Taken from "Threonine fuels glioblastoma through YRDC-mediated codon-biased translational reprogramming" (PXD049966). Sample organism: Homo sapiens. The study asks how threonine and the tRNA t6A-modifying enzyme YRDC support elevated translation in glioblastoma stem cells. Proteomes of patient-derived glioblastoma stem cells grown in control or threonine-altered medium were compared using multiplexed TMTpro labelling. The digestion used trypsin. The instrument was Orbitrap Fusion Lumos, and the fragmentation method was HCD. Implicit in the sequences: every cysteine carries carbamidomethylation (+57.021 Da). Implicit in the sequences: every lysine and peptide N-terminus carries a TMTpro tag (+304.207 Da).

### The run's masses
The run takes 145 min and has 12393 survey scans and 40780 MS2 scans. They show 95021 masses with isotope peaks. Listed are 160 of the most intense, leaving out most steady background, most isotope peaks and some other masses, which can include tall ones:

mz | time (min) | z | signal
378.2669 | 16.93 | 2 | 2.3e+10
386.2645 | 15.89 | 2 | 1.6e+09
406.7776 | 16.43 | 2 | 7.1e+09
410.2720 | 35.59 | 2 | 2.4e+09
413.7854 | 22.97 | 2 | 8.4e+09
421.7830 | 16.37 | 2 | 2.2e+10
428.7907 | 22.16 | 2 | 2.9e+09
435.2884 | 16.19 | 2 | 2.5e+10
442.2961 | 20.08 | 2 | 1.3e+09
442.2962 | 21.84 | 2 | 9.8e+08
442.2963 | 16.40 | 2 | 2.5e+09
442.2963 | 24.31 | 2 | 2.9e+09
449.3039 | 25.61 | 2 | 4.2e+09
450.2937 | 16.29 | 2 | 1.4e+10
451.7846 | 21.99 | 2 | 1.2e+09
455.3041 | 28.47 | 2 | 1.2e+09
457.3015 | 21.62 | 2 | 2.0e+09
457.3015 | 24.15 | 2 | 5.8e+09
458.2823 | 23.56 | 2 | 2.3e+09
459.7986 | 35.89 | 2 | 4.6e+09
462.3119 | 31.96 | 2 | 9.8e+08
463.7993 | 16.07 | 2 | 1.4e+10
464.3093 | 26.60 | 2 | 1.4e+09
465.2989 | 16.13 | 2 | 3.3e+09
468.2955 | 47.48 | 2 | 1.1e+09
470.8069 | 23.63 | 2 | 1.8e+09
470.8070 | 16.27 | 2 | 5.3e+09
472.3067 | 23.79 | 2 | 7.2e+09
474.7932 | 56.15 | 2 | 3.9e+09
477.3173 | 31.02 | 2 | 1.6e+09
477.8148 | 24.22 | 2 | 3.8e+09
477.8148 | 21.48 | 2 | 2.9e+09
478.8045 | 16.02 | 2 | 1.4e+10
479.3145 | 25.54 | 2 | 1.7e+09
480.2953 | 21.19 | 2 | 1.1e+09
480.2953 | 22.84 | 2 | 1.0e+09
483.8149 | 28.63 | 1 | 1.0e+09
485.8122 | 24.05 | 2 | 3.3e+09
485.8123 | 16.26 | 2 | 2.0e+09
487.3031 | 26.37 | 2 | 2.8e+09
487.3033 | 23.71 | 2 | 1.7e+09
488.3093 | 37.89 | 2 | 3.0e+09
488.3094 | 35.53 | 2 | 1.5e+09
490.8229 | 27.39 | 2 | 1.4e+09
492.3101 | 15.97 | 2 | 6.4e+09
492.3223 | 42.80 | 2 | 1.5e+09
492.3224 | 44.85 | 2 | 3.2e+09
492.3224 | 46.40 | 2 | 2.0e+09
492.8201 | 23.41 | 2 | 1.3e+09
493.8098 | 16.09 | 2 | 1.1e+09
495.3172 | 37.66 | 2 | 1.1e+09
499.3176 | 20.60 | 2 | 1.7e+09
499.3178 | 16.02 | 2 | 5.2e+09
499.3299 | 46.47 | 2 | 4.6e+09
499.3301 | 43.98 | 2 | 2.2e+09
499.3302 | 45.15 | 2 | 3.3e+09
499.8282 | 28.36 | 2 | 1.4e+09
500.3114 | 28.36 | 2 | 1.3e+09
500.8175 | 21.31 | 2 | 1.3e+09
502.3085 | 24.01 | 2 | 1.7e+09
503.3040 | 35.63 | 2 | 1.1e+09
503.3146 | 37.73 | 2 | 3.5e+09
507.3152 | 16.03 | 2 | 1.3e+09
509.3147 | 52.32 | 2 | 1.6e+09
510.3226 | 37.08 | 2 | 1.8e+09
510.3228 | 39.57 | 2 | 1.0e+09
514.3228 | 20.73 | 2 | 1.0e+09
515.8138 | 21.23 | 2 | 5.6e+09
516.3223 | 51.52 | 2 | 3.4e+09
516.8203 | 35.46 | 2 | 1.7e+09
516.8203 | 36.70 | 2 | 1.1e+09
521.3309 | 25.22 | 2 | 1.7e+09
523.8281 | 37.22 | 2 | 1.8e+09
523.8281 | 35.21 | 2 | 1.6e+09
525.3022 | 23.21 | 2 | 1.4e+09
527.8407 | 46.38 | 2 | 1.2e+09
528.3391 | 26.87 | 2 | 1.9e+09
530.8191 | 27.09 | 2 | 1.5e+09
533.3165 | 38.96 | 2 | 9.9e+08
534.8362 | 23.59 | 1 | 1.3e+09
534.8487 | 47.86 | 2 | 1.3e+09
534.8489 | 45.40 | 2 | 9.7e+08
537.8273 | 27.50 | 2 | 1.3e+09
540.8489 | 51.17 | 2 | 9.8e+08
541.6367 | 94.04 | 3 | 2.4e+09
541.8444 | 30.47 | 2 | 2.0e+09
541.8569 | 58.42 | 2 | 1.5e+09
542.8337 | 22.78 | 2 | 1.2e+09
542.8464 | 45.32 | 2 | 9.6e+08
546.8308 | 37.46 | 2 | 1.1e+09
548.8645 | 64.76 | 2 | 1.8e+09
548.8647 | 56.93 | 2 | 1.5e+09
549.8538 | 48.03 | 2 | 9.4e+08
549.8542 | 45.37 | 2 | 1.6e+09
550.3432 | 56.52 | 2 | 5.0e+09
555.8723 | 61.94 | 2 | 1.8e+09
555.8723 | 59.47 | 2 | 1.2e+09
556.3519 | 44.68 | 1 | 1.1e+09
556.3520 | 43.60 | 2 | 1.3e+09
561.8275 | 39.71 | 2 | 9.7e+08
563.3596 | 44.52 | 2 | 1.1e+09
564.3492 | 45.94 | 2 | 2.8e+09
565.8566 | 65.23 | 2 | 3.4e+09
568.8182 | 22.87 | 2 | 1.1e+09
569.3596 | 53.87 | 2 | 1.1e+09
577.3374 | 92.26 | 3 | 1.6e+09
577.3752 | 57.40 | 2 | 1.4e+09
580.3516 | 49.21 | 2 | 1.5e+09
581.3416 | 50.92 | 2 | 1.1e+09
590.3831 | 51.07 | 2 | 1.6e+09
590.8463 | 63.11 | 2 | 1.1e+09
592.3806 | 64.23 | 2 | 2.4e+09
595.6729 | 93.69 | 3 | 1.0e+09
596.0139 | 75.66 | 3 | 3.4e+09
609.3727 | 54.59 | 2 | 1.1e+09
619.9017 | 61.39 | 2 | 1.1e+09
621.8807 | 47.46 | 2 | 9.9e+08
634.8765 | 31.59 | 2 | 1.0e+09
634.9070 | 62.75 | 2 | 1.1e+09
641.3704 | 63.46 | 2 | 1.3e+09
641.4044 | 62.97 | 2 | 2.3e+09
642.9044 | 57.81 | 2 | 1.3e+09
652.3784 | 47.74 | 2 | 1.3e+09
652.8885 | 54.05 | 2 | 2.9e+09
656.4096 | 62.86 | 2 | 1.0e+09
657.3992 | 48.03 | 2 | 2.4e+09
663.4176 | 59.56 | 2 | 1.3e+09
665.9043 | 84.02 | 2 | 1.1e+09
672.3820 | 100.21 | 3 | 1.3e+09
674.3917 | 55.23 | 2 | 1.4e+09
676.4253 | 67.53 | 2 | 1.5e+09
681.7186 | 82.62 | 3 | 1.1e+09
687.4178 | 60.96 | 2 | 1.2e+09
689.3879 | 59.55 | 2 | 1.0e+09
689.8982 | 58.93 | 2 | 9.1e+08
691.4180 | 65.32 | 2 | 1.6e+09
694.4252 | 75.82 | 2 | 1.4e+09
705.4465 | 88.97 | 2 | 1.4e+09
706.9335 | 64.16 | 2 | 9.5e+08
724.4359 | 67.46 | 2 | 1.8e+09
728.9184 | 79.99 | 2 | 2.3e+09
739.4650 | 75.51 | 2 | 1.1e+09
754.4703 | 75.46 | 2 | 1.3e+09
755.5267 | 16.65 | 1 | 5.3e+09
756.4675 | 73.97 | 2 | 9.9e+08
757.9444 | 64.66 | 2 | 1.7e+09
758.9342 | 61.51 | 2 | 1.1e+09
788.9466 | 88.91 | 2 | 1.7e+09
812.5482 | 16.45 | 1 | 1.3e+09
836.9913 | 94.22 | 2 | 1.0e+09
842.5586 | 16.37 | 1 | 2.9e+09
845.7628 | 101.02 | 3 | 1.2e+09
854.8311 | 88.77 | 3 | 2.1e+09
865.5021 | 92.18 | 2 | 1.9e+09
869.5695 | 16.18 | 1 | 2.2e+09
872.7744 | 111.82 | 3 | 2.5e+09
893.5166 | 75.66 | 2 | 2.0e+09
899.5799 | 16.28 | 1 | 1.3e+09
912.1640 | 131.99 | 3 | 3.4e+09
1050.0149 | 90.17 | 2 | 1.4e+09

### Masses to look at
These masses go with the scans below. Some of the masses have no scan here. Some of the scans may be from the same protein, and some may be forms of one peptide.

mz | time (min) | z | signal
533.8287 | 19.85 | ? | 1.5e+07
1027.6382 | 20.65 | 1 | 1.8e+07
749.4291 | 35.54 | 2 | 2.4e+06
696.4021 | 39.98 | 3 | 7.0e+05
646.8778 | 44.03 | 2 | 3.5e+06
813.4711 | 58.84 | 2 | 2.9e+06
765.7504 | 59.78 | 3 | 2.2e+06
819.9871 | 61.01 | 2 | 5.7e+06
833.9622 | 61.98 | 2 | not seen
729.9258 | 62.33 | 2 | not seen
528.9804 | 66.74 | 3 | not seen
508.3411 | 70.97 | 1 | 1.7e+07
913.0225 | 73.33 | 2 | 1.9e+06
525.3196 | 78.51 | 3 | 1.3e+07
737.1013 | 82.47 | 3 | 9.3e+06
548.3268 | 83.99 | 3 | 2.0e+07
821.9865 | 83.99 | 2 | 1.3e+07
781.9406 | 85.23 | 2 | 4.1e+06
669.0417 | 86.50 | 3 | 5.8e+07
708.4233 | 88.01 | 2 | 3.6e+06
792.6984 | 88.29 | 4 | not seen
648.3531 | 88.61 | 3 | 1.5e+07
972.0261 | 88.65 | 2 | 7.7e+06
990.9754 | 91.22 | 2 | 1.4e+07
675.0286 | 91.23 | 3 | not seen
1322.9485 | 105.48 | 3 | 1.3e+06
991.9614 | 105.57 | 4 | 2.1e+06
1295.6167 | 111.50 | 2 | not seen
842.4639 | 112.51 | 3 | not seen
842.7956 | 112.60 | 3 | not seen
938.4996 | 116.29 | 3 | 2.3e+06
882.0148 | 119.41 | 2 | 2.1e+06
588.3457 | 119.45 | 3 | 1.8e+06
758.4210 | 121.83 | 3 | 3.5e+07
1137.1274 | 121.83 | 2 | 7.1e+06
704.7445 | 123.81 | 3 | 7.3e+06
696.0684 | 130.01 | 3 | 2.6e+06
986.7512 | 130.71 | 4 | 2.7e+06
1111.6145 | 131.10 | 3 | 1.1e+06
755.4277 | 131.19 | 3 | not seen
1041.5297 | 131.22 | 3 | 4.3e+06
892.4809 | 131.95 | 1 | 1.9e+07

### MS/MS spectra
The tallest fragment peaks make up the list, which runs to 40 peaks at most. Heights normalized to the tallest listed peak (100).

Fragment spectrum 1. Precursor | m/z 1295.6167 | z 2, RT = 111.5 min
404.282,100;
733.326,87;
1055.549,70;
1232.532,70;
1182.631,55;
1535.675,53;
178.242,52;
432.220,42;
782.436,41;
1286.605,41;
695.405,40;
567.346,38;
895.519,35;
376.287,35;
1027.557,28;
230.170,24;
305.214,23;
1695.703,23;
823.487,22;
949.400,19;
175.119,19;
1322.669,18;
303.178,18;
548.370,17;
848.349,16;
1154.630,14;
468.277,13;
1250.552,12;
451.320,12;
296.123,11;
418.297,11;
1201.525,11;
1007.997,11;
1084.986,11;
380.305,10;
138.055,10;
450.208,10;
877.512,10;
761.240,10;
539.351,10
Peptide matches: none found

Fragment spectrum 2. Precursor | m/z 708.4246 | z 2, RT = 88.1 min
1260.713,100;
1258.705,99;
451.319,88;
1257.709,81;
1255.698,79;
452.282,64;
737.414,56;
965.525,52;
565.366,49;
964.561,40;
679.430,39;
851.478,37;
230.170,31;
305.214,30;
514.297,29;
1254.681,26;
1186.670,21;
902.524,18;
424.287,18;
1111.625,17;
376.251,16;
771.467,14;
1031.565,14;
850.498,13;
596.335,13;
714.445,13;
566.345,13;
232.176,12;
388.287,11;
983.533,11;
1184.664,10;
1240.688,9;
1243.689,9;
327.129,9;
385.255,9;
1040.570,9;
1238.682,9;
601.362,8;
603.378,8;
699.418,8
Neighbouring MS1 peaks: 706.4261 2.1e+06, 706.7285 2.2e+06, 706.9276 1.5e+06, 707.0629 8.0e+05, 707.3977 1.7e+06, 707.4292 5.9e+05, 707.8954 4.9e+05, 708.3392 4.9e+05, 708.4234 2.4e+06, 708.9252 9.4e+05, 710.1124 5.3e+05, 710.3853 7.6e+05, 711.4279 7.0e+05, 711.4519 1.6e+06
Peptide matches:
1. FIGDLDK: firm, 98%
Protein: Protein Shroom2 (SHROOM2, Q13796) (or a close relative)
Explained peaks:
ion	m/z
y1	451.319
y2	566.345
y3	679.430
y5	851.478
y6	964.561
b1	452.282
b2	565.366
b4	737.414
b5	850.498
b6	965.525
a1	424.287
parent-H2O++	699.418
intact tag	305.214

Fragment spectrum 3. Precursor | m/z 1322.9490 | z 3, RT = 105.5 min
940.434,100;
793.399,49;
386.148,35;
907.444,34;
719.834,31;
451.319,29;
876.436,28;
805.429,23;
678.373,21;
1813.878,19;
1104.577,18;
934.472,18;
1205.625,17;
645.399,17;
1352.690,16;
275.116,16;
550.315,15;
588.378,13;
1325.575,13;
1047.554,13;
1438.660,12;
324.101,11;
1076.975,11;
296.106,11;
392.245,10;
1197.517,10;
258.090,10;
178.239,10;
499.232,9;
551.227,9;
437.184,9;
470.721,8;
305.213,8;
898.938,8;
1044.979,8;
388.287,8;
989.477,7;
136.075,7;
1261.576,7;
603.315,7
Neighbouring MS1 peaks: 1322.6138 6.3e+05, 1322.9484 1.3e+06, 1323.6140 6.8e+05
Peptide matches:
1. SSAQDM[+15.9949]PCQICYLNYPNSYFTGLECGHK isolated at M+2: firm, 98%
Protein: E3 ubiquitin-protein ligase ARIH1 (ARIH1, Q9Y4X5)
Explained peaks:
ion	m/z
y1	451.319
y2	588.378
y3	645.399
y4	805.429
y5	934.472
y6	1047.554
y7	1104.577
y8	1205.625
y8++	603.315
y9	1352.690
y13	1813.878
y13++	907.444
b1	392.245
b3	550.315
b4	678.373
b5	793.399
b6	940.434
b8	1197.517
b9	1325.575
b10	1438.660
y13-NH3++	898.938
b6-CH4SO	876.436
b9-CH4SO	1261.576
PC internal	258.090
CY-CO internal	296.106
CY internal	324.101
PCQ internal	386.148
ICY internal	437.184
PCQI internal	499.232
CYLN internal	551.227
imm(Y)	136.075
intact tag	305.213

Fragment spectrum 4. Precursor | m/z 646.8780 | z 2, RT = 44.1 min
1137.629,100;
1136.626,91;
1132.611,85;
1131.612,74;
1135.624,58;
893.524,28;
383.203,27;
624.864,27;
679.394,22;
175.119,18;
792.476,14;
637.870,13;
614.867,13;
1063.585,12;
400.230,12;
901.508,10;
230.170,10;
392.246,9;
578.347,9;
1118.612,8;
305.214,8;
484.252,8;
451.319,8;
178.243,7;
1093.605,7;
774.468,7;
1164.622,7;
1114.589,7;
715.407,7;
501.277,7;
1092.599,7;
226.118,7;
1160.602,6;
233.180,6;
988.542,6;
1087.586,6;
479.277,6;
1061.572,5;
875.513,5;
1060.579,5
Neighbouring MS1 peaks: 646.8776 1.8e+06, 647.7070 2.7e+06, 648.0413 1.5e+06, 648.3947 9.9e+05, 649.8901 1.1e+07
Peptide matches:
1. SSVTITPQR: firm, 99%
Protein: CD276 antigen (CD276, Q5ZPR3)
Explained peaks:
ion	m/z
y1	175.119
y3	400.230
y4	501.277
y6	715.407
y8	901.508
b1	392.246
b2	479.277
b3	578.347
b4	679.394
b5	792.476
b6	893.524
y3-NH3	383.203
y4-NH3	484.252
b5-H2O	774.468
b6-H2O	875.513
parent-H2O++	637.870
intact tag	305.214

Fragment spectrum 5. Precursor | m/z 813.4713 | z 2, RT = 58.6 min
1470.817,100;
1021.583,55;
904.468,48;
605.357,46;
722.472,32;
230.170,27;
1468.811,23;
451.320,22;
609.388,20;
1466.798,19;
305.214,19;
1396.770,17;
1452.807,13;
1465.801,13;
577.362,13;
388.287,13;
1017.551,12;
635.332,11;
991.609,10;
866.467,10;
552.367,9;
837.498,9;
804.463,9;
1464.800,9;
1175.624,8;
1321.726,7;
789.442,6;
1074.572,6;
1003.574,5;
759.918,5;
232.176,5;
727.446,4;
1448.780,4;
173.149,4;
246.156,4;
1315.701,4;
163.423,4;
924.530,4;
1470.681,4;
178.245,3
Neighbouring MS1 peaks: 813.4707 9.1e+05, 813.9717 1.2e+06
Peptide matches:
1. DQIQDLSAK: tentative, 60%
2. anything else: tentative, 40%
Protein: Isoform 2 of Immunoglobulin superfamily member 22 (IGSF22, Q8N9C0-2), if the peptide is right
Explained peaks:
ion	m/z
y1	451.320
y3	609.388
y4	722.472
y5	837.498
b4	789.442
b5	904.468
b6	1017.551
b8	1175.624
parent-H2O++	804.463
intact tag	305.214

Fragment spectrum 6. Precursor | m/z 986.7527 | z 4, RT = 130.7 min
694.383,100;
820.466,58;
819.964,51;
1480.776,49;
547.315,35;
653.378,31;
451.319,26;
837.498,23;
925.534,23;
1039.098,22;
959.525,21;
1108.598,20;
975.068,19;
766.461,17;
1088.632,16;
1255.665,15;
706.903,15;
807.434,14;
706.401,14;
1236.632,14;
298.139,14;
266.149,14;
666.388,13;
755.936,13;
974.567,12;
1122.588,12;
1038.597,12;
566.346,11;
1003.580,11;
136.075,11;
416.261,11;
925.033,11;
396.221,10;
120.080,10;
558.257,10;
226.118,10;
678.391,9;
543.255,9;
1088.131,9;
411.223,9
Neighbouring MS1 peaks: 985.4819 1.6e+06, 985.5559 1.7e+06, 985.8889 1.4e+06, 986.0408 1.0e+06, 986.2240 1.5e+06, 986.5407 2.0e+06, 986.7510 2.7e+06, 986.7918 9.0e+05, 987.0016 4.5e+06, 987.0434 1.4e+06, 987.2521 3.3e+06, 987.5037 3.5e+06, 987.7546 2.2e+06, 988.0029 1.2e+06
Peptide matches:
1. NQFPPAYGGISEVNQPAELM[+15.9949]PQFSTIEYVIQR: good, 90%
Protein: Protein transport protein Sec23B (SEC23B, Q15437)
Explained peaks:
ion	m/z
y3	416.261
y5	678.391
y6	807.434
y9	1108.598
y10	1255.665
y12	1480.776
b2	547.315
b3	694.383
b6	959.525
b7	1122.588
b9	1236.632
a3	666.388
QP internal	226.118
PPA internal	266.149
PAE internal	298.139
PAEL internal	411.223
PPAYGG internal	543.255
PAELM[+15.9949] internal	558.257
imm(F)	120.080
imm(Y)	136.075

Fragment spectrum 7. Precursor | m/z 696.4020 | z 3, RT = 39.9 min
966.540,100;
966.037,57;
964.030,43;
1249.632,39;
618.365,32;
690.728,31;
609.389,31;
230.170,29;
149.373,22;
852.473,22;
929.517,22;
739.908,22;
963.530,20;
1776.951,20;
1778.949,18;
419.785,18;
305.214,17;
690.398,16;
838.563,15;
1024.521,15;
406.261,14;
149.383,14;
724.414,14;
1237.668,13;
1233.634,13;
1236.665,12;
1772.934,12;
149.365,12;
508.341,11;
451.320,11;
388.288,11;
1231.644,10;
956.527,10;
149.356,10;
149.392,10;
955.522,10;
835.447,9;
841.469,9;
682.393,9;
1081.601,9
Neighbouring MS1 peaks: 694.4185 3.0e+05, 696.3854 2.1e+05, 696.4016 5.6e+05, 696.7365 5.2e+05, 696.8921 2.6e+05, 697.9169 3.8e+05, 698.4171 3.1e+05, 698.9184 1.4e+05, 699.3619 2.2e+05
Peptide matches:
1. TKPQGDQDTGK: firm, 99%
Protein: Pentatricopeptide repeat-containing protein 1, mitochondrial (PTCD1, O75127)
Explained peaks:
ion	m/z
y1	451.320
y2	508.341
y3	609.389
y4	724.414
y5	852.473
y7	1024.521
y9	1249.632
y10++	841.469
b1	406.261
b2	838.563
b2++	419.785
b6++	618.365
b7++	682.393
b8++	739.908
y5-NH3	835.447
parent-H2O+++	690.398
parent-NH3+++	690.728
intact tag	305.214

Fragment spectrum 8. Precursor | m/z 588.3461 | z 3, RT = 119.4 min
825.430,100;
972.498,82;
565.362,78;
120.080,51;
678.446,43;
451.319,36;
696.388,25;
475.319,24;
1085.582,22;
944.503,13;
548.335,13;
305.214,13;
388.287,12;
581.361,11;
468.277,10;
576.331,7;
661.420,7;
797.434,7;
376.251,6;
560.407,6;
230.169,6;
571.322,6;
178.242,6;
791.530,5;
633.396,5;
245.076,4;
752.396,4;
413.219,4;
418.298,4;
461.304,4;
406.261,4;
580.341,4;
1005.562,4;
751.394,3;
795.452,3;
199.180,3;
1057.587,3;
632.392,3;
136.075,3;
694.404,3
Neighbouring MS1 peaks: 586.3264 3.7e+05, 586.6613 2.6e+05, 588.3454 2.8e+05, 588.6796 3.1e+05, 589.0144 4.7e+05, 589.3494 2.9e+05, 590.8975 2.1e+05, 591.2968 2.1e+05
Peptide matches:
1. YLDEFLLNK: firm, 99%
Protein: Unconventional myosin-IXb (MYO9B, Q13459)
Explained peaks:
ion	m/z
y1	451.319
y2	565.362
y3	678.446
y4	791.530
b1	468.277
b2	581.361
b3	696.388
b4	825.430
b5	972.498
b6	1085.582
y2-NH3	548.335
y3-NH3	661.420
a4	797.434
a5	944.503
a6	1057.587
DE internal	245.076
imm(F)	120.080
imm(Y)	136.075
intact tag	305.214

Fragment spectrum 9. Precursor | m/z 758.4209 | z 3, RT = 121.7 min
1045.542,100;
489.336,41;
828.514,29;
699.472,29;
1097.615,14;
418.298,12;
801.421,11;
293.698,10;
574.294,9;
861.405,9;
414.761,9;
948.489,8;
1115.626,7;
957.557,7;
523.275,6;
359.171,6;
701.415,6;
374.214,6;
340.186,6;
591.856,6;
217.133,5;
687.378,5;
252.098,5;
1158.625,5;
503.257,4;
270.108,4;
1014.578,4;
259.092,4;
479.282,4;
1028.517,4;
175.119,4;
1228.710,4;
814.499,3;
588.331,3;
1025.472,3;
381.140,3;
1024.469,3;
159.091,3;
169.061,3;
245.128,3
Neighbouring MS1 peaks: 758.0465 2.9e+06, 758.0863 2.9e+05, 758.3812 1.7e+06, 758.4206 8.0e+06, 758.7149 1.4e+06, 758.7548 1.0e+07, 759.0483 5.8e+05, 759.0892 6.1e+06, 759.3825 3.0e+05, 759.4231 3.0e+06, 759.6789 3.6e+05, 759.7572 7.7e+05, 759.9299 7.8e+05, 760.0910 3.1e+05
Peptide matches:
1. IAPLEEGTLPFNLAEAQR: firm, 99%
Protein: Electrogenic aspartate/glutamate antiporter SLC25A13, mitochondrial (SLC25A13, Q9UJS0)
Explained peaks:
ion	m/z
y1	175.119
y3	374.214
y4	503.257
y5	574.294
y6	687.378
y7	801.421
y8	948.489
y9	1045.542
y9++	523.275
y10	1158.625
b1	418.298
b2	489.336
b4	699.472
b5	828.514
b6	957.557
b7	1014.578
b8	1115.626
b9	1228.710
y9-NH3	1028.517
b8-H2O	1097.615
PF-CO internal	217.133
PF internal	245.128
EE internal	259.092
PLE internal	340.186
PFN internal	359.171

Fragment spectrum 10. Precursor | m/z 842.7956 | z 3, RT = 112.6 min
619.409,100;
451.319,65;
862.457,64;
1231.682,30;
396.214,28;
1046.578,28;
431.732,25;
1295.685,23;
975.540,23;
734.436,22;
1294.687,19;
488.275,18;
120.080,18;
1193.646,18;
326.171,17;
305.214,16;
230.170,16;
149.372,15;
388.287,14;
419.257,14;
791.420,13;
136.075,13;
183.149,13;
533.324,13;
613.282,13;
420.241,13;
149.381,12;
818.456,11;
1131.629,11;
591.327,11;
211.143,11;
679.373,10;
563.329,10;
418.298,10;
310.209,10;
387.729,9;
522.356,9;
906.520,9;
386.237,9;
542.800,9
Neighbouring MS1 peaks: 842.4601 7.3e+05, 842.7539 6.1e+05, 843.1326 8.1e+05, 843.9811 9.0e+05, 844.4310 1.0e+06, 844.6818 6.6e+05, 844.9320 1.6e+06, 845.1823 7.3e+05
Peptide matches:
1. DISNGALAFTPLDTADPAK isolated at M+1: firm, 99%
Protein: Tyrosine-protein kinase ABL1 (ABL1, P00519)
Explained peaks:
ion	m/z
y1	451.319
y2	522.356
y3	619.409
y3++	310.209
y4	734.436
y6	906.520
y9	1231.682
b1	420.241
b2	533.324
b5	791.420
b6	862.457
b7	975.540
b8	1046.578
b9	1193.646
b10	1294.687
PL-CO internal	183.149
PL internal	211.143
PLD internal	326.171
PLDTAD internal	613.282
imm(F)	120.080
intact tag	305.214
b10 isotope	1295.685

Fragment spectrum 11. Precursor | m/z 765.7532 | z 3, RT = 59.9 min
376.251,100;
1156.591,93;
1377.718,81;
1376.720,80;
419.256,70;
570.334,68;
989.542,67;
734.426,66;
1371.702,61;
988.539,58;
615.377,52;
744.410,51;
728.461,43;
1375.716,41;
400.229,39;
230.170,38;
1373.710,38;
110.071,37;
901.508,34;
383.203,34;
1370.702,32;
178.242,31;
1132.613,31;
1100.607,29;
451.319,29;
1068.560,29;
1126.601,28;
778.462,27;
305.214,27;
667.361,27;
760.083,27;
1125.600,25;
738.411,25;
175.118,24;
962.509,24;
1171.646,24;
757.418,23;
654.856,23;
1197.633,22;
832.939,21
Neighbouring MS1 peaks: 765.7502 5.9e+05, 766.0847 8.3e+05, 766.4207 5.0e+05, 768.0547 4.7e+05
Relative to scan 4, this peptide measures about 1002.50 Da heavier. The peaks in common include that scan's y1, y3 and y8.
Peptide matches:
1. NPVLQQDAHSSVTITPQR: good, 90%
Protein: CD276 antigen (CD276, Q5ZPR3)
Explained peaks:
ion	m/z
y1	175.118
y3	400.229
y8	901.508
y9	988.539
y10	1125.600
b1	419.256
b3	615.377
b4	728.461
y3-NH3	383.203
b10-H2O	1376.720
imm(H)	110.071
intact tag	305.214
y9 isotope	989.542
y10 isotope	1126.601
b10-H2O isotope	1377.718

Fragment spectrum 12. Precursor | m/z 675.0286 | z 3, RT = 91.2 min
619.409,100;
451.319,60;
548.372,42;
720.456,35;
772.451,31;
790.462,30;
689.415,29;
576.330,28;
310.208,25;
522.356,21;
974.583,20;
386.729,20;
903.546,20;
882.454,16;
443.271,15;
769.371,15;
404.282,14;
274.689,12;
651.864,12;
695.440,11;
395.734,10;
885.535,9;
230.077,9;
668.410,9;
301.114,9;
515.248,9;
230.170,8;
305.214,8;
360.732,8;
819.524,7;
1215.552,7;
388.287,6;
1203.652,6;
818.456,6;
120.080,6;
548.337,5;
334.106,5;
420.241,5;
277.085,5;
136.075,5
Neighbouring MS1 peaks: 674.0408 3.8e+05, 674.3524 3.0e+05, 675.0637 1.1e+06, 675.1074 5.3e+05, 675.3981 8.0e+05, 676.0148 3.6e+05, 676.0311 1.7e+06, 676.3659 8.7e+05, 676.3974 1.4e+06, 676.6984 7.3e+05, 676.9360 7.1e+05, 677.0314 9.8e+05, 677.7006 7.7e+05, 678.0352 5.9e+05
Peptide matches:
1. TTM[+15.9949]DLM[+15.9949]EGIFPK: firm, 99%
Protein: Protein Shroom2 (SHROOM2, Q13796)
Explained peaks:
ion	m/z
y1	451.319
y2	548.372
y2++	274.689
y3	695.440
b4	769.371
b5	882.454
b8	1215.552
b5-CH4SO	818.456
M[+15.9949]EG internal	334.106
imm(F)	120.080
intact tag	305.214

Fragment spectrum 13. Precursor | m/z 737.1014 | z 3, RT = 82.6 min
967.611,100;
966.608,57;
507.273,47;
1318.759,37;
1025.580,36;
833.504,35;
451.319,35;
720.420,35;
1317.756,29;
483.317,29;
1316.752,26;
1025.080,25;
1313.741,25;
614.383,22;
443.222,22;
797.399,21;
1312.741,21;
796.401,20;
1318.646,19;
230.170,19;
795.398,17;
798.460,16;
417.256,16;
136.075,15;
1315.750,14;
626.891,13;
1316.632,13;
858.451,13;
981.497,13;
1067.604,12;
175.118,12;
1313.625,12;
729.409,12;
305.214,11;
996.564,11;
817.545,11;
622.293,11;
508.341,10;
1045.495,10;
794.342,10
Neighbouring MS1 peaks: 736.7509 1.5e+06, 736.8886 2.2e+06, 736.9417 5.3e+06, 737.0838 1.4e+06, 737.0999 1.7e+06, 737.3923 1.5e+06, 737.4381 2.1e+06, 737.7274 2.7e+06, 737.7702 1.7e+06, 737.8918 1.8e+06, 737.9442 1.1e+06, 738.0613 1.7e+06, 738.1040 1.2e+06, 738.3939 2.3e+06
Peptide matches: unknown
Seems to contain ions of: STVGALYAVGGM[+15.9949]DAM[+15.9949]K/3 at m/z 737.73, with y1 451.319, b5 720.420, b6 833.504, b7 996.564, y7 1045.495, b8 1067.604

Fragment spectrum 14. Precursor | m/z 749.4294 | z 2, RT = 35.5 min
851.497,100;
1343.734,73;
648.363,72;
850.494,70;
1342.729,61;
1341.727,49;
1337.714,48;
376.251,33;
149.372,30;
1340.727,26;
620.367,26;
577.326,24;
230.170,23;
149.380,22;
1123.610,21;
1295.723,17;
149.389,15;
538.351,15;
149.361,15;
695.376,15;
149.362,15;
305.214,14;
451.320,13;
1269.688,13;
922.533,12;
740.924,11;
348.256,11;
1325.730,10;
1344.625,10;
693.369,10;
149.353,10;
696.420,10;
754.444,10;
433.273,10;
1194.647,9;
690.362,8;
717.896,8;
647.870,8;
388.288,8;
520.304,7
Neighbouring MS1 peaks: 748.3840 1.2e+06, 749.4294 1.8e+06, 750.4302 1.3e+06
Peptide matches:
1. AGSGAPGGTSK: firm, 99%
Protein: Tyrosine-protein kinase ABL1 (ABL1, P00519)
Explained peaks:
ion	m/z
y1	451.320
y2	538.351
y4	696.420
y6	850.494
b1	376.251
b2	433.273
b3	520.304
b4	577.326
b5	648.363
a1	348.256
a5	620.367
intact tag	305.214

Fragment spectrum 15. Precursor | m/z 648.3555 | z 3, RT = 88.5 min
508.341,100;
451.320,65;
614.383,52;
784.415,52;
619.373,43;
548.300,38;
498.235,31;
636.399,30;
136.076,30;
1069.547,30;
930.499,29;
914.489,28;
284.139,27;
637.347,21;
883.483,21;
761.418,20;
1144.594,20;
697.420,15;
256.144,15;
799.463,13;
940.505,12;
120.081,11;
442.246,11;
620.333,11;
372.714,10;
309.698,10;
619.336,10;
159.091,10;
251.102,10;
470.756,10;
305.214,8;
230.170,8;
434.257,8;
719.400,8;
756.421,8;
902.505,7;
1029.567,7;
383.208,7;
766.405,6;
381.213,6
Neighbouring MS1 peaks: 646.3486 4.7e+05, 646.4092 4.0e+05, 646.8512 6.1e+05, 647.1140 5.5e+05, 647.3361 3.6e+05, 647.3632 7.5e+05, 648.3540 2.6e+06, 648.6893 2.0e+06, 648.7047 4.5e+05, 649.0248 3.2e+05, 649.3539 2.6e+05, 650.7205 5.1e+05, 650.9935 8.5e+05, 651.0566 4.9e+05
Peptide matches:
1. STGSFVGELM[+15.9949]YK: firm, 99%
Protein: Electrogenic aspartate/glutamate antiporter SLC25A13, mitochondrial (SLC25A13, Q9UJS0)
Explained peaks:
ion	m/z
y1	451.320
y2	614.383
y3	761.418
y3++	381.213
b4	637.347
b5	784.415
b6	883.483
b7	940.505
b8	1069.547
y3-CH4SO	697.420
b4-H2O	619.336
b5-H2O	766.405
a5	756.421
imm(F)	120.081
imm(Y)	136.076
intact tag	305.214

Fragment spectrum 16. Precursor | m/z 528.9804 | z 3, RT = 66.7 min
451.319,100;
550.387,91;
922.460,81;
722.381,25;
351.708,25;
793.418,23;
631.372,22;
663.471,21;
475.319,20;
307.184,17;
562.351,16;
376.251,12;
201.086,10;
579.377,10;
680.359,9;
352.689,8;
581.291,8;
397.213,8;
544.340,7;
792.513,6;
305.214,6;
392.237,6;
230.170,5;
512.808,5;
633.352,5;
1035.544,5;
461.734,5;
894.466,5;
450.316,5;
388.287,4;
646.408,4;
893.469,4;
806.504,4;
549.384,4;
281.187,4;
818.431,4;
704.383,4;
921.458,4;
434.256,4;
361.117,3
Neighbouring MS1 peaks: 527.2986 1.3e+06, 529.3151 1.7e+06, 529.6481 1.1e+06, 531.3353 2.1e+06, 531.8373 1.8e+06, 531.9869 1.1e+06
Peptide matches:
1. AVSCAEIVK: firm, 99%
Protein: Ribonuclease P protein subunit p25-like protein (RPP25L, Q8N5L8)
Explained peaks:
ion	m/z
y1	451.319
y2	550.387
y3	663.471
y4	792.513
b1	376.251
b2	475.319
b3	562.351
b4	722.381
b5	793.418
b6	922.460
b7	1035.544
b3-H2O	544.340
a6	894.466
AE internal	201.086
CAE internal	361.117
intact tag	305.214

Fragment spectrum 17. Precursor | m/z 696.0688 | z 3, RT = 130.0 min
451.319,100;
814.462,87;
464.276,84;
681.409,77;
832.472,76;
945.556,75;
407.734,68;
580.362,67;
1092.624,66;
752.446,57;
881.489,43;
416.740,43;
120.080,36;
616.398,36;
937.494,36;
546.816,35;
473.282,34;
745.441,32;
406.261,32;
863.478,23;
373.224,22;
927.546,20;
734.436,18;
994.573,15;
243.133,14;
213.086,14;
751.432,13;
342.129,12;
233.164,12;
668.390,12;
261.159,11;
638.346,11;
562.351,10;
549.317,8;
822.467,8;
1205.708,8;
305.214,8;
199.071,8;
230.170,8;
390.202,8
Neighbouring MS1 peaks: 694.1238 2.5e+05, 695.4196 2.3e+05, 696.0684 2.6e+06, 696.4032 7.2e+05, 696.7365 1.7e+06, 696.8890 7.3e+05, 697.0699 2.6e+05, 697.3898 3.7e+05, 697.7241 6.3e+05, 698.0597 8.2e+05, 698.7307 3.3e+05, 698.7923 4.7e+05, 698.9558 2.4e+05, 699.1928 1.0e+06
Peptide matches:
1. TPIESLFIEATEK: firm, 99%
Protein: Unconventional myosin-IXb (MYO9B, Q13459)
Explained peaks:
ion	m/z
y1	451.319
y2	580.362
y3	681.409
y4	752.446
y5	881.489
y6	994.573
b1	406.261
b3	616.398
b4	745.441
b5	832.472
b6	945.556
b7	1092.624
b8	1205.708
y2-H2O	562.351
y4-H2O	734.436
y5-H2O	863.478
b5-H2O	814.462
b6-H2O	927.546
LF-CO internal	233.164
IE internal	243.133
LF internal	261.159
FIE internal	390.202
imm(F)	120.080
intact tag	305.214

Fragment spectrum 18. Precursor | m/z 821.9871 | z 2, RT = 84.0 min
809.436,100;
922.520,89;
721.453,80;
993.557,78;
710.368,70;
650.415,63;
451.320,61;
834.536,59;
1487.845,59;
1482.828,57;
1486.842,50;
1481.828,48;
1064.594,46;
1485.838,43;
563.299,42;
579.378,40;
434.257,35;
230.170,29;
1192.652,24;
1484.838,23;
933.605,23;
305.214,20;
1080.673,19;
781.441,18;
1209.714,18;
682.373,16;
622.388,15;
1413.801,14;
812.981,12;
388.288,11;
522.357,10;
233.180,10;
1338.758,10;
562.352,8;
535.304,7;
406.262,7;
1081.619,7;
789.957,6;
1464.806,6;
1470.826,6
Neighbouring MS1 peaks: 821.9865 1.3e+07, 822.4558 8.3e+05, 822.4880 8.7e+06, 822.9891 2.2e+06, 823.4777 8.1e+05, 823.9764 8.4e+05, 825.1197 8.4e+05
Peptide matches:
1. EEFVLAAQK: firm, 99%
Protein: Electrogenic aspartate/glutamate antiporter SLC25A13, mitochondrial (SLC25A13, Q9UJS0)
Explained peaks:
ion	m/z
y1	451.320
y2	579.378
y3	650.415
y4	721.453
y5	834.536
y6	933.605
y7	1080.673
y8	1209.714
b1	434.257
b2	563.299
b3	710.368
b4	809.436
b5	922.520
b6	993.557
b7	1064.594
b8	1192.652
y2-NH3	562.352
a1	406.262
a2	535.304
a3	682.373
a4	781.441
parent-H2O++	812.981
intact tag	305.214

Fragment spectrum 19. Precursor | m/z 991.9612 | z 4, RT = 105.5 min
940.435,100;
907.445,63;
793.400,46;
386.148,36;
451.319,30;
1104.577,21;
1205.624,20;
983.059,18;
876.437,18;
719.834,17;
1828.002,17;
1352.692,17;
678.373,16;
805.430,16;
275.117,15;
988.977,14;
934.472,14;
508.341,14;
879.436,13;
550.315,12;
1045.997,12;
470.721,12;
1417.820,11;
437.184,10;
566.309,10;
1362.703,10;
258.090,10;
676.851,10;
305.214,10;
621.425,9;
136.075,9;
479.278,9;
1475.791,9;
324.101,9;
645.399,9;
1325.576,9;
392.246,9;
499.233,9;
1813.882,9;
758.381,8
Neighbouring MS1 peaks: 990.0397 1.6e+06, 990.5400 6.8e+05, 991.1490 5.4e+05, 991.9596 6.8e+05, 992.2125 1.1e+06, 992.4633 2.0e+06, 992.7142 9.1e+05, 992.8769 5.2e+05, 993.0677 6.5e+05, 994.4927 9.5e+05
Peptide matches:
1. SSAQDM[+15.9949]PCQICYLNYPNSYFTGLECGHK: firm, 98%
Protein: E3 ubiquitin-protein ligase ARIH1 (ARIH1, Q9Y4X5)
Explained peaks:
ion	m/z
y1	451.319
y3	645.399
y4	805.430
y5	934.472
y7	1104.577
y8	1205.624
y9	1352.692
y9++	676.851
y10++	758.381
y13	1813.882
y13++	907.445
y14++	988.977
y15++	1045.997
b1	392.246
b2	479.278
b3	550.315
b4	678.373
b5	793.400
b6	940.435
b9	1325.576
b6-CH4SO	876.437
PC internal	258.090
CY internal	324.101
PCQ internal	386.148
ICY internal	437.184
PCQI internal	499.233
imm(Y)	136.075
intact tag	305.214

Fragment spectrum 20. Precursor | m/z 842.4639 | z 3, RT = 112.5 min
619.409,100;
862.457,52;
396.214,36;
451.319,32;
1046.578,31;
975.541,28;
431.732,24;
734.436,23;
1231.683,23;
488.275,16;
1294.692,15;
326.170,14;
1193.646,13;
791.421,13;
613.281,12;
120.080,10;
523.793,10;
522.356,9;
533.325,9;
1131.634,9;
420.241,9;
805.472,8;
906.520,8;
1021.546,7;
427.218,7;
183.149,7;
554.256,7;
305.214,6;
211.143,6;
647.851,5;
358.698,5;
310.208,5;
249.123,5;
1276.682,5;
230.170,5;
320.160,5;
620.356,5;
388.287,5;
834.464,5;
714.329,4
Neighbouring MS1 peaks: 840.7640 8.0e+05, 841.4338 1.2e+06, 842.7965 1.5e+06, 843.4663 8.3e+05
Peptide matches:
1. DISNGALAFTPLDTADPAK: firm, 99%
Protein: Tyrosine-protein kinase ABL1 (ABL1, P00519)
Explained peaks:
ion	m/z
y1	451.319
y2	522.356
y3	619.409
y3++	310.208
y4	734.436
y5	805.472
y6	906.520
y7	1021.546
y9	1231.683
b1	420.241
b2	533.325
b3	620.356
b5	791.421
b6	862.457
b7	975.541
b8	1046.578
b9	1193.646
b10	1294.692
b10-H2O	1276.682
a6	834.464
PL-CO internal	183.149
PL internal	211.143
FT internal	249.123
AFT internal	320.160
PLD internal	326.170
TPLD internal	427.218
PLDTAD internal	613.281
imm(F)	120.080
intact tag	305.214

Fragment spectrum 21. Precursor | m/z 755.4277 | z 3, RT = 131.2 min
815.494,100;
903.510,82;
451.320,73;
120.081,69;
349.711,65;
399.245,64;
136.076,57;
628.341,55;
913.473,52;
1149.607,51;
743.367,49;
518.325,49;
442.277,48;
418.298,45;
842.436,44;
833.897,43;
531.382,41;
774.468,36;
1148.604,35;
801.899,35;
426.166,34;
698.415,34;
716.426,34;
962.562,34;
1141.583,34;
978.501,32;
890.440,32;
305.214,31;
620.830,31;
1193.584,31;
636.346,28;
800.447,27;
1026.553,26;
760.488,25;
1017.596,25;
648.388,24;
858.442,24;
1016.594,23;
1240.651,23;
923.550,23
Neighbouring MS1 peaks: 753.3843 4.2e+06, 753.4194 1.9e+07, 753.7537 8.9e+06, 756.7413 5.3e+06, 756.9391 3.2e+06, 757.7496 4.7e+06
Peptide matches:
1. LLAGDEIVGINDIGLSGFR isolated at M+1: good, 90%
Protein: Protein Shroom2 (SHROOM2, Q13796)
Explained peaks:
ion	m/z
y6	636.346
y9	978.501
y11	1148.604
b1	418.298
b2	531.382
b5	774.468
b6	903.510
b7	1016.594
imm(F)	120.081
intact tag	305.214
b7 isotope	1017.596
y11 isotope	1149.607

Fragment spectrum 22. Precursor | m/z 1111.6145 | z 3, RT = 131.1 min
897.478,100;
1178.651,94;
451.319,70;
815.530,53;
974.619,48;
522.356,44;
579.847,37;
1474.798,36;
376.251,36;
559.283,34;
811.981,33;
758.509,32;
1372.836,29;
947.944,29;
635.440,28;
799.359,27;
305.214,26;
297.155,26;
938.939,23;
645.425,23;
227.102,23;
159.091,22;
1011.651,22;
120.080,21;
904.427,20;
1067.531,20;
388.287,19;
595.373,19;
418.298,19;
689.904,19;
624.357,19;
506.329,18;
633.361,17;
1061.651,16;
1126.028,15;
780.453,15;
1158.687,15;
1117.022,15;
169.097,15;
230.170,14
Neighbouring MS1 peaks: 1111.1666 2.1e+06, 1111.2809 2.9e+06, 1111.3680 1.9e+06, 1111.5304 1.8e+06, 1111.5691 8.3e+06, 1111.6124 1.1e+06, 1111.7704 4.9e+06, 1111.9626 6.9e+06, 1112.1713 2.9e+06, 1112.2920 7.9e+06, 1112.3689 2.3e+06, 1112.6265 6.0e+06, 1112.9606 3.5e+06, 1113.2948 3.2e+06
Peptide matches:
1. IINLGPVM[+15.9949]LISEEQPAQPALPIQPEGTR isolated at M+1: good, 90%
Protein: Type 2 phosphatidylinositol 4,5-bisphosphate 4-phosphatase (PIP4P2, Q8N4L2)
Explained peaks:
ion	m/z
y5	559.283
y8	897.478
y11	1178.651
y14	1474.798
b1	418.298
b3	645.425
b4	758.509
b5	815.530
b7	1011.651
b8	1158.687
QPA internal	297.155
intact tag	305.214

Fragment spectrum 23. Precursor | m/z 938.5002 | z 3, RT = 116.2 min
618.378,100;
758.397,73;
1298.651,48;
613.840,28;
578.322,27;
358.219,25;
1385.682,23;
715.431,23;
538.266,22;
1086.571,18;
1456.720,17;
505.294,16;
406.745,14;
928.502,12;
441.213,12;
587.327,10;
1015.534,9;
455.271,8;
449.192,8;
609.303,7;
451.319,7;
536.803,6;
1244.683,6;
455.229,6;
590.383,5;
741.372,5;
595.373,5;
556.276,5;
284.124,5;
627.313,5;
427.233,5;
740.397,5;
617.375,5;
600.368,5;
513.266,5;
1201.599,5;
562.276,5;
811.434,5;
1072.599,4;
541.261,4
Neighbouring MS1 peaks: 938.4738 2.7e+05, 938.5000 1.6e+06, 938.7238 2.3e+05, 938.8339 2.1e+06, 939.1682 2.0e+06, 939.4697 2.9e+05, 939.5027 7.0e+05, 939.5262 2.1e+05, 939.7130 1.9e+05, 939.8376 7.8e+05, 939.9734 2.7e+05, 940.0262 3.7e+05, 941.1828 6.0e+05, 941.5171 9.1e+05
Peptide matches:
1. AELPPPYTAIASPDASGIPVINCR: firm, 99%
Protein: Type 2 phosphatidylinositol 4,5-bisphosphate 4-phosphatase (PIP4P2, Q8N4L2)
Explained peaks:
ion	m/z
y3	449.192
y4	562.276
y6	758.397
y8	928.502
y9	1015.534
y10	1086.571
y11	1201.599
y12	1298.651
y13	1385.682
y14	1456.720
b2	505.294
b3	618.378
b4	715.431
b7	1072.599
b9	1244.683
y6-NH3	741.372
b3-H2O	600.368
a3	590.383
PDA internal	284.124
PPPY internal	455.229
PDASGI internal	541.261
PPPYT internal	556.276
PPPYTA internal	627.313

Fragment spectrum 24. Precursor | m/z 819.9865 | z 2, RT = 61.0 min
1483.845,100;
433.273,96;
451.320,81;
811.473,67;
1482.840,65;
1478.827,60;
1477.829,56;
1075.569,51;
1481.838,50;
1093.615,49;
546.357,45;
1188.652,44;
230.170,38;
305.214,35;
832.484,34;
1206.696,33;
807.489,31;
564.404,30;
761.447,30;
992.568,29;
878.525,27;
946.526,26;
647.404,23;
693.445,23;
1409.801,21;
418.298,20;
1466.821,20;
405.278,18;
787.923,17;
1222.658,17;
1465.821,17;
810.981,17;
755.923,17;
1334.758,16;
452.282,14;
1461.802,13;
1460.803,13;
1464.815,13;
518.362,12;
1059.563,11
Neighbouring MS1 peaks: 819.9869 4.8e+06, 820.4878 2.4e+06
Peptide matches:
1. QITNANELK: firm, 99%
Protein: Unconventional myosin-IXb (MYO9B, Q13459)
Explained peaks:
ion	m/z
y1	451.320
y2	564.404
y3	693.445
y4	807.489
y5	878.525
y6	992.568
y7	1093.615
y8	1206.696
b1	433.273
b2	546.357
b3	647.404
b4	761.447
b5	832.484
b6	946.526
b7	1075.569
b8	1188.652
a1	405.278
a2	518.362
parent-H2O++	810.981
parent-NH3++	811.473
intact tag	305.214

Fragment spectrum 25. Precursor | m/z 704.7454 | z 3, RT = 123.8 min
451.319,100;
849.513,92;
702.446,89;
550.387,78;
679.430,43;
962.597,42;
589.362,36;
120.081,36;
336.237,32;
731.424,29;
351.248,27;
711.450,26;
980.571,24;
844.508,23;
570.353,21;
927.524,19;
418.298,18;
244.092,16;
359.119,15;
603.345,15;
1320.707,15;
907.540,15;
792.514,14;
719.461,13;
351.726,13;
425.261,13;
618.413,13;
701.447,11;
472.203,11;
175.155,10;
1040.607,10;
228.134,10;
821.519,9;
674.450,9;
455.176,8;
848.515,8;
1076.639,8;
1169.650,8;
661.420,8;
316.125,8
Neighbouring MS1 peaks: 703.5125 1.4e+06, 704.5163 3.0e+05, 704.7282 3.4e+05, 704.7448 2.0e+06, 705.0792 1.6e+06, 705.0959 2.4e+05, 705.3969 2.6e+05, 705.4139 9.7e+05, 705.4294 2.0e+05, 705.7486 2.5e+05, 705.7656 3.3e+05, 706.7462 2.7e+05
Peptide matches:
1. LGNLFLNEDLEVK: firm, 99%
Protein: Serine/threonine-protein kinase PLK1 (PLK1, P53350)
Explained peaks:
ion	m/z
y1	451.319
y2	550.387
y3	679.430
y4	792.514
y5	907.540
b1	418.298
b3	589.362
b4	702.446
b5	849.513
b6	962.597
b7	1076.639
b9	1320.707
y3-H2O	661.420
a4	674.450
a5	821.519
NL internal	228.134
NE internal	244.092
NED internal	359.119
LNED internal	472.203
imm(F)	120.081

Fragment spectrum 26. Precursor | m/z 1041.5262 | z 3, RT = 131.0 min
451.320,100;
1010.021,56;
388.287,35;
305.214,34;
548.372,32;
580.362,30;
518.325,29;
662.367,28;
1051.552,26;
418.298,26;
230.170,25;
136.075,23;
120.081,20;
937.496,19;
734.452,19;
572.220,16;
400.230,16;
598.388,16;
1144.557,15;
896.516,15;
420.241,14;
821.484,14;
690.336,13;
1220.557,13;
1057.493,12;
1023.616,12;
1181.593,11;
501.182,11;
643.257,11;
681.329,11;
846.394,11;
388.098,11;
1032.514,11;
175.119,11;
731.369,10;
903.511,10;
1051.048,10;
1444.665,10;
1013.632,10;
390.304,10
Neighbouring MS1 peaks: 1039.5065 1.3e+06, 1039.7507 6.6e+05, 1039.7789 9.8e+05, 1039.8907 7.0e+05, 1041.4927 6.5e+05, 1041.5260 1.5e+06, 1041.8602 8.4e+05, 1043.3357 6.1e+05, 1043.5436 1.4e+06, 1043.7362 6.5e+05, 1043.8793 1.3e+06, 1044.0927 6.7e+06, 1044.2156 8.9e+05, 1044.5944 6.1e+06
Peptide matches:
1. DLEPSDATYTALFNVCAESPWK: good, 90%
Protein: Pentatricopeptide repeat-containing protein 1, mitochondrial (PTCD1, O75127)
Explained peaks:
ion	m/z
y1	451.320
y3	734.452
y4	821.484
y7	1181.593
b1	420.241
b3	662.367
b7	1032.514
imm(F)	120.081
imm(Y)	136.075
intact tag	305.214

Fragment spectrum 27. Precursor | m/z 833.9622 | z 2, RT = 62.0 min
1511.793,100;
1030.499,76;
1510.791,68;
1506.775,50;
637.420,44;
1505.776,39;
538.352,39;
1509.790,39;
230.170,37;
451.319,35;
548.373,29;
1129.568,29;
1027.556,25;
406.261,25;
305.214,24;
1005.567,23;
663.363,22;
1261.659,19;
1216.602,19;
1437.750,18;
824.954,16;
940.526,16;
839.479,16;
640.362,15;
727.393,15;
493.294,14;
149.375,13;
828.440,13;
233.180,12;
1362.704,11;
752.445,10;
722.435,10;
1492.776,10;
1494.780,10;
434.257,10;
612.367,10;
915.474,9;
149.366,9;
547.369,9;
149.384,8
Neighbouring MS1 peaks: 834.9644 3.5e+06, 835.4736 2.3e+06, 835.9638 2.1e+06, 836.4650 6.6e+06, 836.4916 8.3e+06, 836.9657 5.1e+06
Peptide matches:
1. TSFSTSDVSK: firm, 99%
Protein: Unconventional myosin-IXb (MYO9B, Q13459)
Explained peaks:
ion	m/z
y1	451.319
y2	538.352
y3	637.420
y4	752.445
y5	839.479
y6	940.526
y7	1027.556
y9	1261.659
b1	406.261
b2	493.294
b3	640.362
b4	727.393
b5	828.440
b6	915.474
b7	1030.499
b8	1129.568
b9	1216.602
a3	612.367
parent-H2O++	824.954
intact tag	305.214

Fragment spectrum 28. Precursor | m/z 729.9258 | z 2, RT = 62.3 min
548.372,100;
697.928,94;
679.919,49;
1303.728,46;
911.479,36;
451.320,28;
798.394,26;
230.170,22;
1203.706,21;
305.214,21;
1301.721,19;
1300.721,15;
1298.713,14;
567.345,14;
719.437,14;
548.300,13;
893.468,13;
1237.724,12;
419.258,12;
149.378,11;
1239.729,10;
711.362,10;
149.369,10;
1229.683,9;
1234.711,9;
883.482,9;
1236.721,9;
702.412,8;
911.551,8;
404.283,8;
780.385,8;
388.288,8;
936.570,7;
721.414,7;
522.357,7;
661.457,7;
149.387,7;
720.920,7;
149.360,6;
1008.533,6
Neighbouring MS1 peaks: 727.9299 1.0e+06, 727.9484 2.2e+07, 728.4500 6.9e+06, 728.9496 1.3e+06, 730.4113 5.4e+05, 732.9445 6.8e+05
Peptide matches:
1. NEYSIPK: firm, 99%
Protein: Serine/threonine-protein kinase PLK1 (PLK1, P53350)
Explained peaks:
ion	m/z
y1	451.320
y2	548.372
y3	661.457
y5	911.551
b1	419.258
b2	548.300
b3	711.362
b4	798.394
b5	911.479
b6	1008.533
b4-H2O	780.385
b5-H2O	893.468
a5	883.482
parent-H2O++	720.920
parent-NH3++	721.414
intact tag	305.214

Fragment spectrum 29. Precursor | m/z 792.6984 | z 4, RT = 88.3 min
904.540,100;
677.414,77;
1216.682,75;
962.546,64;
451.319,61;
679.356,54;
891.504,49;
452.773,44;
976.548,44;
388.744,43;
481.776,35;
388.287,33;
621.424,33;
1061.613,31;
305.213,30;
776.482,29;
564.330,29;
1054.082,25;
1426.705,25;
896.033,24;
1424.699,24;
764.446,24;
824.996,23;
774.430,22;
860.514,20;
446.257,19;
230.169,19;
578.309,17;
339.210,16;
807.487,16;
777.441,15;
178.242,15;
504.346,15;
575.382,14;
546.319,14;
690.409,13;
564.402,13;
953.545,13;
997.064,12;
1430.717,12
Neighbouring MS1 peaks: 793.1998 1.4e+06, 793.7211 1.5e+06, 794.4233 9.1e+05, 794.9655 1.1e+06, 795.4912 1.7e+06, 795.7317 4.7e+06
Peptide matches:
1. ATSLVDAVNSDAAKPSQPGEGLK: firm, 99%
Protein: Tyrosine-protein kinase ABL1 (ABL1, P00519)
Explained peaks:
ion	m/z
y1	451.319
y2	564.402
y3	621.424
y5	807.487
y6	904.540
y6++	452.773
y9	1216.682
y10++	824.996
y11++	860.514
y12++	896.033
y13++	953.545
y14++	997.064
y15++	1054.082
b3	564.330
b4	677.414
b5	776.482
b6	891.504
b7	962.546
b8	1061.613
b14++	976.548
b3-H2O	546.319
AK internal	504.346
AAK internal	575.382
DAAK internal	690.409
intact tag	305.213

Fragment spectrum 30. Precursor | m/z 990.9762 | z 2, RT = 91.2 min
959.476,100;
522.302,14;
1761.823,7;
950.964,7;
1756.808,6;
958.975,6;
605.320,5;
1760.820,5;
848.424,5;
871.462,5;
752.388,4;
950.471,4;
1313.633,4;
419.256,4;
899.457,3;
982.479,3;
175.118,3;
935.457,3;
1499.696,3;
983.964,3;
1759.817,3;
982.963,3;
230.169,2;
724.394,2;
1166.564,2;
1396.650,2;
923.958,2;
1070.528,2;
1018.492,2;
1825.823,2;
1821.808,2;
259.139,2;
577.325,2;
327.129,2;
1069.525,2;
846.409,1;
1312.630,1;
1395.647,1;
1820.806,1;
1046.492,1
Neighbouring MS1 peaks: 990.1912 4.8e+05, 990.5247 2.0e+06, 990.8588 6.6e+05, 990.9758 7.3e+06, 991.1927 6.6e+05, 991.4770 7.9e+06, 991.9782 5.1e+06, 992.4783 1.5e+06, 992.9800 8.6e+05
Peptide matches:
1. NGEFFM[+15.9949]SPNDFVTR: firm, 99%
Protein: Electrogenic aspartate/glutamate antiporter SLC25A13, mitochondrial (SLC25A13, Q9UJS0)
Explained peaks:
ion	m/z
y1	175.118
y4	522.302
y7	848.424
y8	935.457
b1	419.256
b3	605.320
b4	752.388
b5	899.457
b6	1046.492
y2-NH3	259.139
y11-CH4SO	1312.630
b7-CH4SO	1069.525
b10-CH4SO	1395.647
a3	577.325
a4	724.394
a5	871.462
a6	1018.492
parent-CH4SO++	958.975
PND internal	327.129
b7-CH4SO isotope	1070.528
b10-CH4SO isotope	1396.650

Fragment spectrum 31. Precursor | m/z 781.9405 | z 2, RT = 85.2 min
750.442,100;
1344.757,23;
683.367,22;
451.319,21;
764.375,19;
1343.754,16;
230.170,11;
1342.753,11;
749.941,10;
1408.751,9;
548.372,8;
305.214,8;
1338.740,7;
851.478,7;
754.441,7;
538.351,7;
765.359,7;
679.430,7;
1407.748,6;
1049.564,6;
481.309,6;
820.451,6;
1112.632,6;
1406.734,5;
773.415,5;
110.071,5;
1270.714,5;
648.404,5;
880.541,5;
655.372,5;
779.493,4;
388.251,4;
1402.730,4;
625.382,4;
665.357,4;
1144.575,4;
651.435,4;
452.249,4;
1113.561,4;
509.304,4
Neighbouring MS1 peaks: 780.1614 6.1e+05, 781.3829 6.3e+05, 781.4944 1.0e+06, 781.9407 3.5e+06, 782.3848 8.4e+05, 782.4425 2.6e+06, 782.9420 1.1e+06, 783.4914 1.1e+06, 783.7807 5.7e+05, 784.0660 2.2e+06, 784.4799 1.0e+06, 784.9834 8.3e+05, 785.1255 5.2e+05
Compared with scan 2, the neutral mass is about 147.03 Da heavier. Shared peaks include scan 2's y1, y3 and y5.
Peptide matches:
1. M[+15.9949]FIGDLDK: good, 90%
Protein: Protein Shroom2 (SHROOM2, Q13796) (or a close relative)
Explained peaks:
ion	m/z
y1	451.319
y3	679.430
y5	851.478
b1	452.249
b3-CH4SO	648.404
b5-CH4SO	820.451
parent-CH4SO++	749.941
parent-NH3++	773.415
intact tag	305.214

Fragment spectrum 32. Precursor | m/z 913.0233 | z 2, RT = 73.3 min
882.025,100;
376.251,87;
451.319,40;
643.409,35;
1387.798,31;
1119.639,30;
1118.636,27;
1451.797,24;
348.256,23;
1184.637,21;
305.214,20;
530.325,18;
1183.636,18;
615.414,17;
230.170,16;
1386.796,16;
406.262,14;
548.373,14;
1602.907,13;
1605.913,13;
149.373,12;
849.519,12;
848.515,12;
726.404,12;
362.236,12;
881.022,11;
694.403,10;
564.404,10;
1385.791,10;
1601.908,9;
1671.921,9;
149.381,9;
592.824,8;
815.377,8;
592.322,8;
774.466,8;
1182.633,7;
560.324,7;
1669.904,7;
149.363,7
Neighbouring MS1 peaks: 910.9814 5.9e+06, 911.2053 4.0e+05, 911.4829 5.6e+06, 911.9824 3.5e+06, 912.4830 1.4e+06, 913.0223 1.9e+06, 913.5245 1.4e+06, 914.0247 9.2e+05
Peptide matches:
1. APGIPSGM[+15.9949]ETLK: fair, 75%
2. anything else: speculative, 25%
Protein: Sulfotransferase 1A1 (SULT1A1, P50225), if the peptide is right
Explained peaks:
ion	m/z
y1	451.319
y2	564.404
y8	1182.633
b1	376.251
b3	530.325
b4	643.409
y8-CH4SO	1118.636
y11-CH4SO	1385.791
a1	348.256
a4	615.414
parent-CH4SO++	881.022
intact tag	305.214
y8-CH4SO isotope	1119.639
y11-CH4SO isotope	1386.796

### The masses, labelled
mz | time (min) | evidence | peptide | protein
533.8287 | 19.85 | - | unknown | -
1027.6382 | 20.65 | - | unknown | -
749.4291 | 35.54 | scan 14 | AGSGAPGGTSK | ABL1
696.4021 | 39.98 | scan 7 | TKPQGDQDTGK | PTCD1
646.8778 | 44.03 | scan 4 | SSVTITPQR | CD276
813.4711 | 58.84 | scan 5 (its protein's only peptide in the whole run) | DQIQDLSAK (uncertain) | IGSF22, if the peptide is right (rests on one peptide)
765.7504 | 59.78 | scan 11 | NPVLQQDAHSSVTITPQR | CD276
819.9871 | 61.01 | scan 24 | QITNANELK | MYO9B
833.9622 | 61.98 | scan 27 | TSFSTSDVSK | MYO9B
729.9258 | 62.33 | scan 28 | NEYSIPK | PLK1
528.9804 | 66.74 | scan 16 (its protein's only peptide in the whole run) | AVSCAEIVK | RPP25L (rests on one peptide)
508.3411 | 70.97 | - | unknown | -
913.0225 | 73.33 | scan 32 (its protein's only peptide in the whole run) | APGIPSGM[+15.9949]ETLK (uncertain) | SULT1A1, if the peptide is right (rests on one peptide)
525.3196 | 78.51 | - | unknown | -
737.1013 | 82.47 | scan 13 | unknown | -
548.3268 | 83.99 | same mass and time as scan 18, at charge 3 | EEFVLAAQK | SLC25A13
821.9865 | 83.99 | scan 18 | EEFVLAAQK | SLC25A13
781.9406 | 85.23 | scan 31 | M[+15.9949]FIGDLDK | SHROOM2 (or a close relative)
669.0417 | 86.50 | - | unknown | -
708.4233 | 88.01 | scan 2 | FIGDLDK | SHROOM2 (or a close relative)
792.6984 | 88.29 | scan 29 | ATSLVDAVNSDAAKPSQPGEGLK | ABL1
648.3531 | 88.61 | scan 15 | STGSFVGELM[+15.9949]YK | SLC25A13
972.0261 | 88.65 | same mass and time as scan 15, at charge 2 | STGSFVGELM[+15.9949]YK | SLC25A13
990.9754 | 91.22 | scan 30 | NGEFFM[+15.9949]SPNDFVTR | SLC25A13
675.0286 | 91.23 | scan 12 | TTM[+15.9949]DLM[+15.9949]EGIFPK | SHROOM2
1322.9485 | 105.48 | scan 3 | SSAQDM[+15.9949]PCQICYLNYPNSYFTGLECGHK isolated at M+2 | ARIH1
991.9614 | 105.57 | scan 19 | SSAQDM[+15.9949]PCQICYLNYPNSYFTGLECGHK | ARIH1
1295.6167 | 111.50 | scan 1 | unknown | -
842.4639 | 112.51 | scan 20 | DISNGALAFTPLDTADPAK | ABL1
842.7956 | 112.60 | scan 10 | DISNGALAFTPLDTADPAK isolated at M+1 | ABL1
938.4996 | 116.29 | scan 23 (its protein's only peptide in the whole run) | AELPPPYTAIASPDASGIPVINCR | PIP4P2 (rests on one peptide)
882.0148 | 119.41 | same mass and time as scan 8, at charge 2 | YLDEFLLNK | MYO9B
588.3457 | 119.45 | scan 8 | YLDEFLLNK | MYO9B
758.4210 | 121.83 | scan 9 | IAPLEEGTLPFNLAEAQR | SLC25A13
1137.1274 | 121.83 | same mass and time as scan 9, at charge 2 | IAPLEEGTLPFNLAEAQR | SLC25A13
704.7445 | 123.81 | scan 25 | LGNLFLNEDLEVK | PLK1
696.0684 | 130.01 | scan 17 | TPIESLFIEATEK | MYO9B
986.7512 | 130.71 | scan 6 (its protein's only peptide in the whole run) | NQFPPAYGGISEVNQPAELM[+15.9949]PQFSTIEYVIQR | SEC23B (rests on one peptide)
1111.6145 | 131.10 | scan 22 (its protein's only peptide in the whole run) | IINLGPVM[+15.9949]LISEEQPAQPALPIQPEGTR isolated at M+1 | PIP4P2 (rests on one peptide)
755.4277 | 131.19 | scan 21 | LLAGDEIVGINDIGLSGFR isolated at M+1 | SHROOM2
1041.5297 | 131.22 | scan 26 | DLEPSDATYTALFNVCAESPWK | PTCD1
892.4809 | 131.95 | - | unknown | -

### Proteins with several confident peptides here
- Scans 2, 12, 21 and 31: 4 peptides of Protein Shroom2 (SHROOM2, Q13796). These scans cover residues 68-86, 1342-1353 and 1490-1497 of its 1616 residues. 2 of the peptides could also come from a close relative.
- Scans 4 and 11: 2 peptides of CD276 antigen (CD276, Q5ZPR3). These scans cover residues 224-241 of its 534 residues.
- Scans 7 and 26: 2 peptides of Pentatricopeptide repeat-containing protein 1, mitochondrial (PTCD1, O75127). These scans cover residues 203-224 and 679-689 of its 700 residues.
- Scans 8, 17, 24 and 27: 4 peptides of Unconventional myosin-IXb (MYO9B, Q13459). These scans cover residues 1353-1362, 1504-1521 and 1530-1542 of its 2157 residues.
- Scans 9, 15, 18 and 30: 4 peptides of Electrogenic aspartate/glutamate antiporter SLC25A13, mitochondrial (SLC25A13, Q9UJS0). These scans cover residues 30-43, 252-260, 293-310 and 361-372 of its 675 residues.
- Scans 10, 14, 20 and 29: 3 peptides of Tyrosine-protein kinase ABL1 (ABL1, P00519). These scans cover residues 640-658, 857-867 and 934-956 of its 1130 residues.
- Scans 22 and 23: 2 peptides of Type 2 phosphatidylinositol 4,5-bisphosphate 4-phosphatase (PIP4P2, Q8N4L2). These scans cover residues 36-59 and 124-151 of its 257 residues.
- Scans 25 and 28: 2 peptides of Serine/threonine-protein kinase PLK1 (PLK1, P53350). These scans cover residues 179-191 and 266-272 of its 603 residues.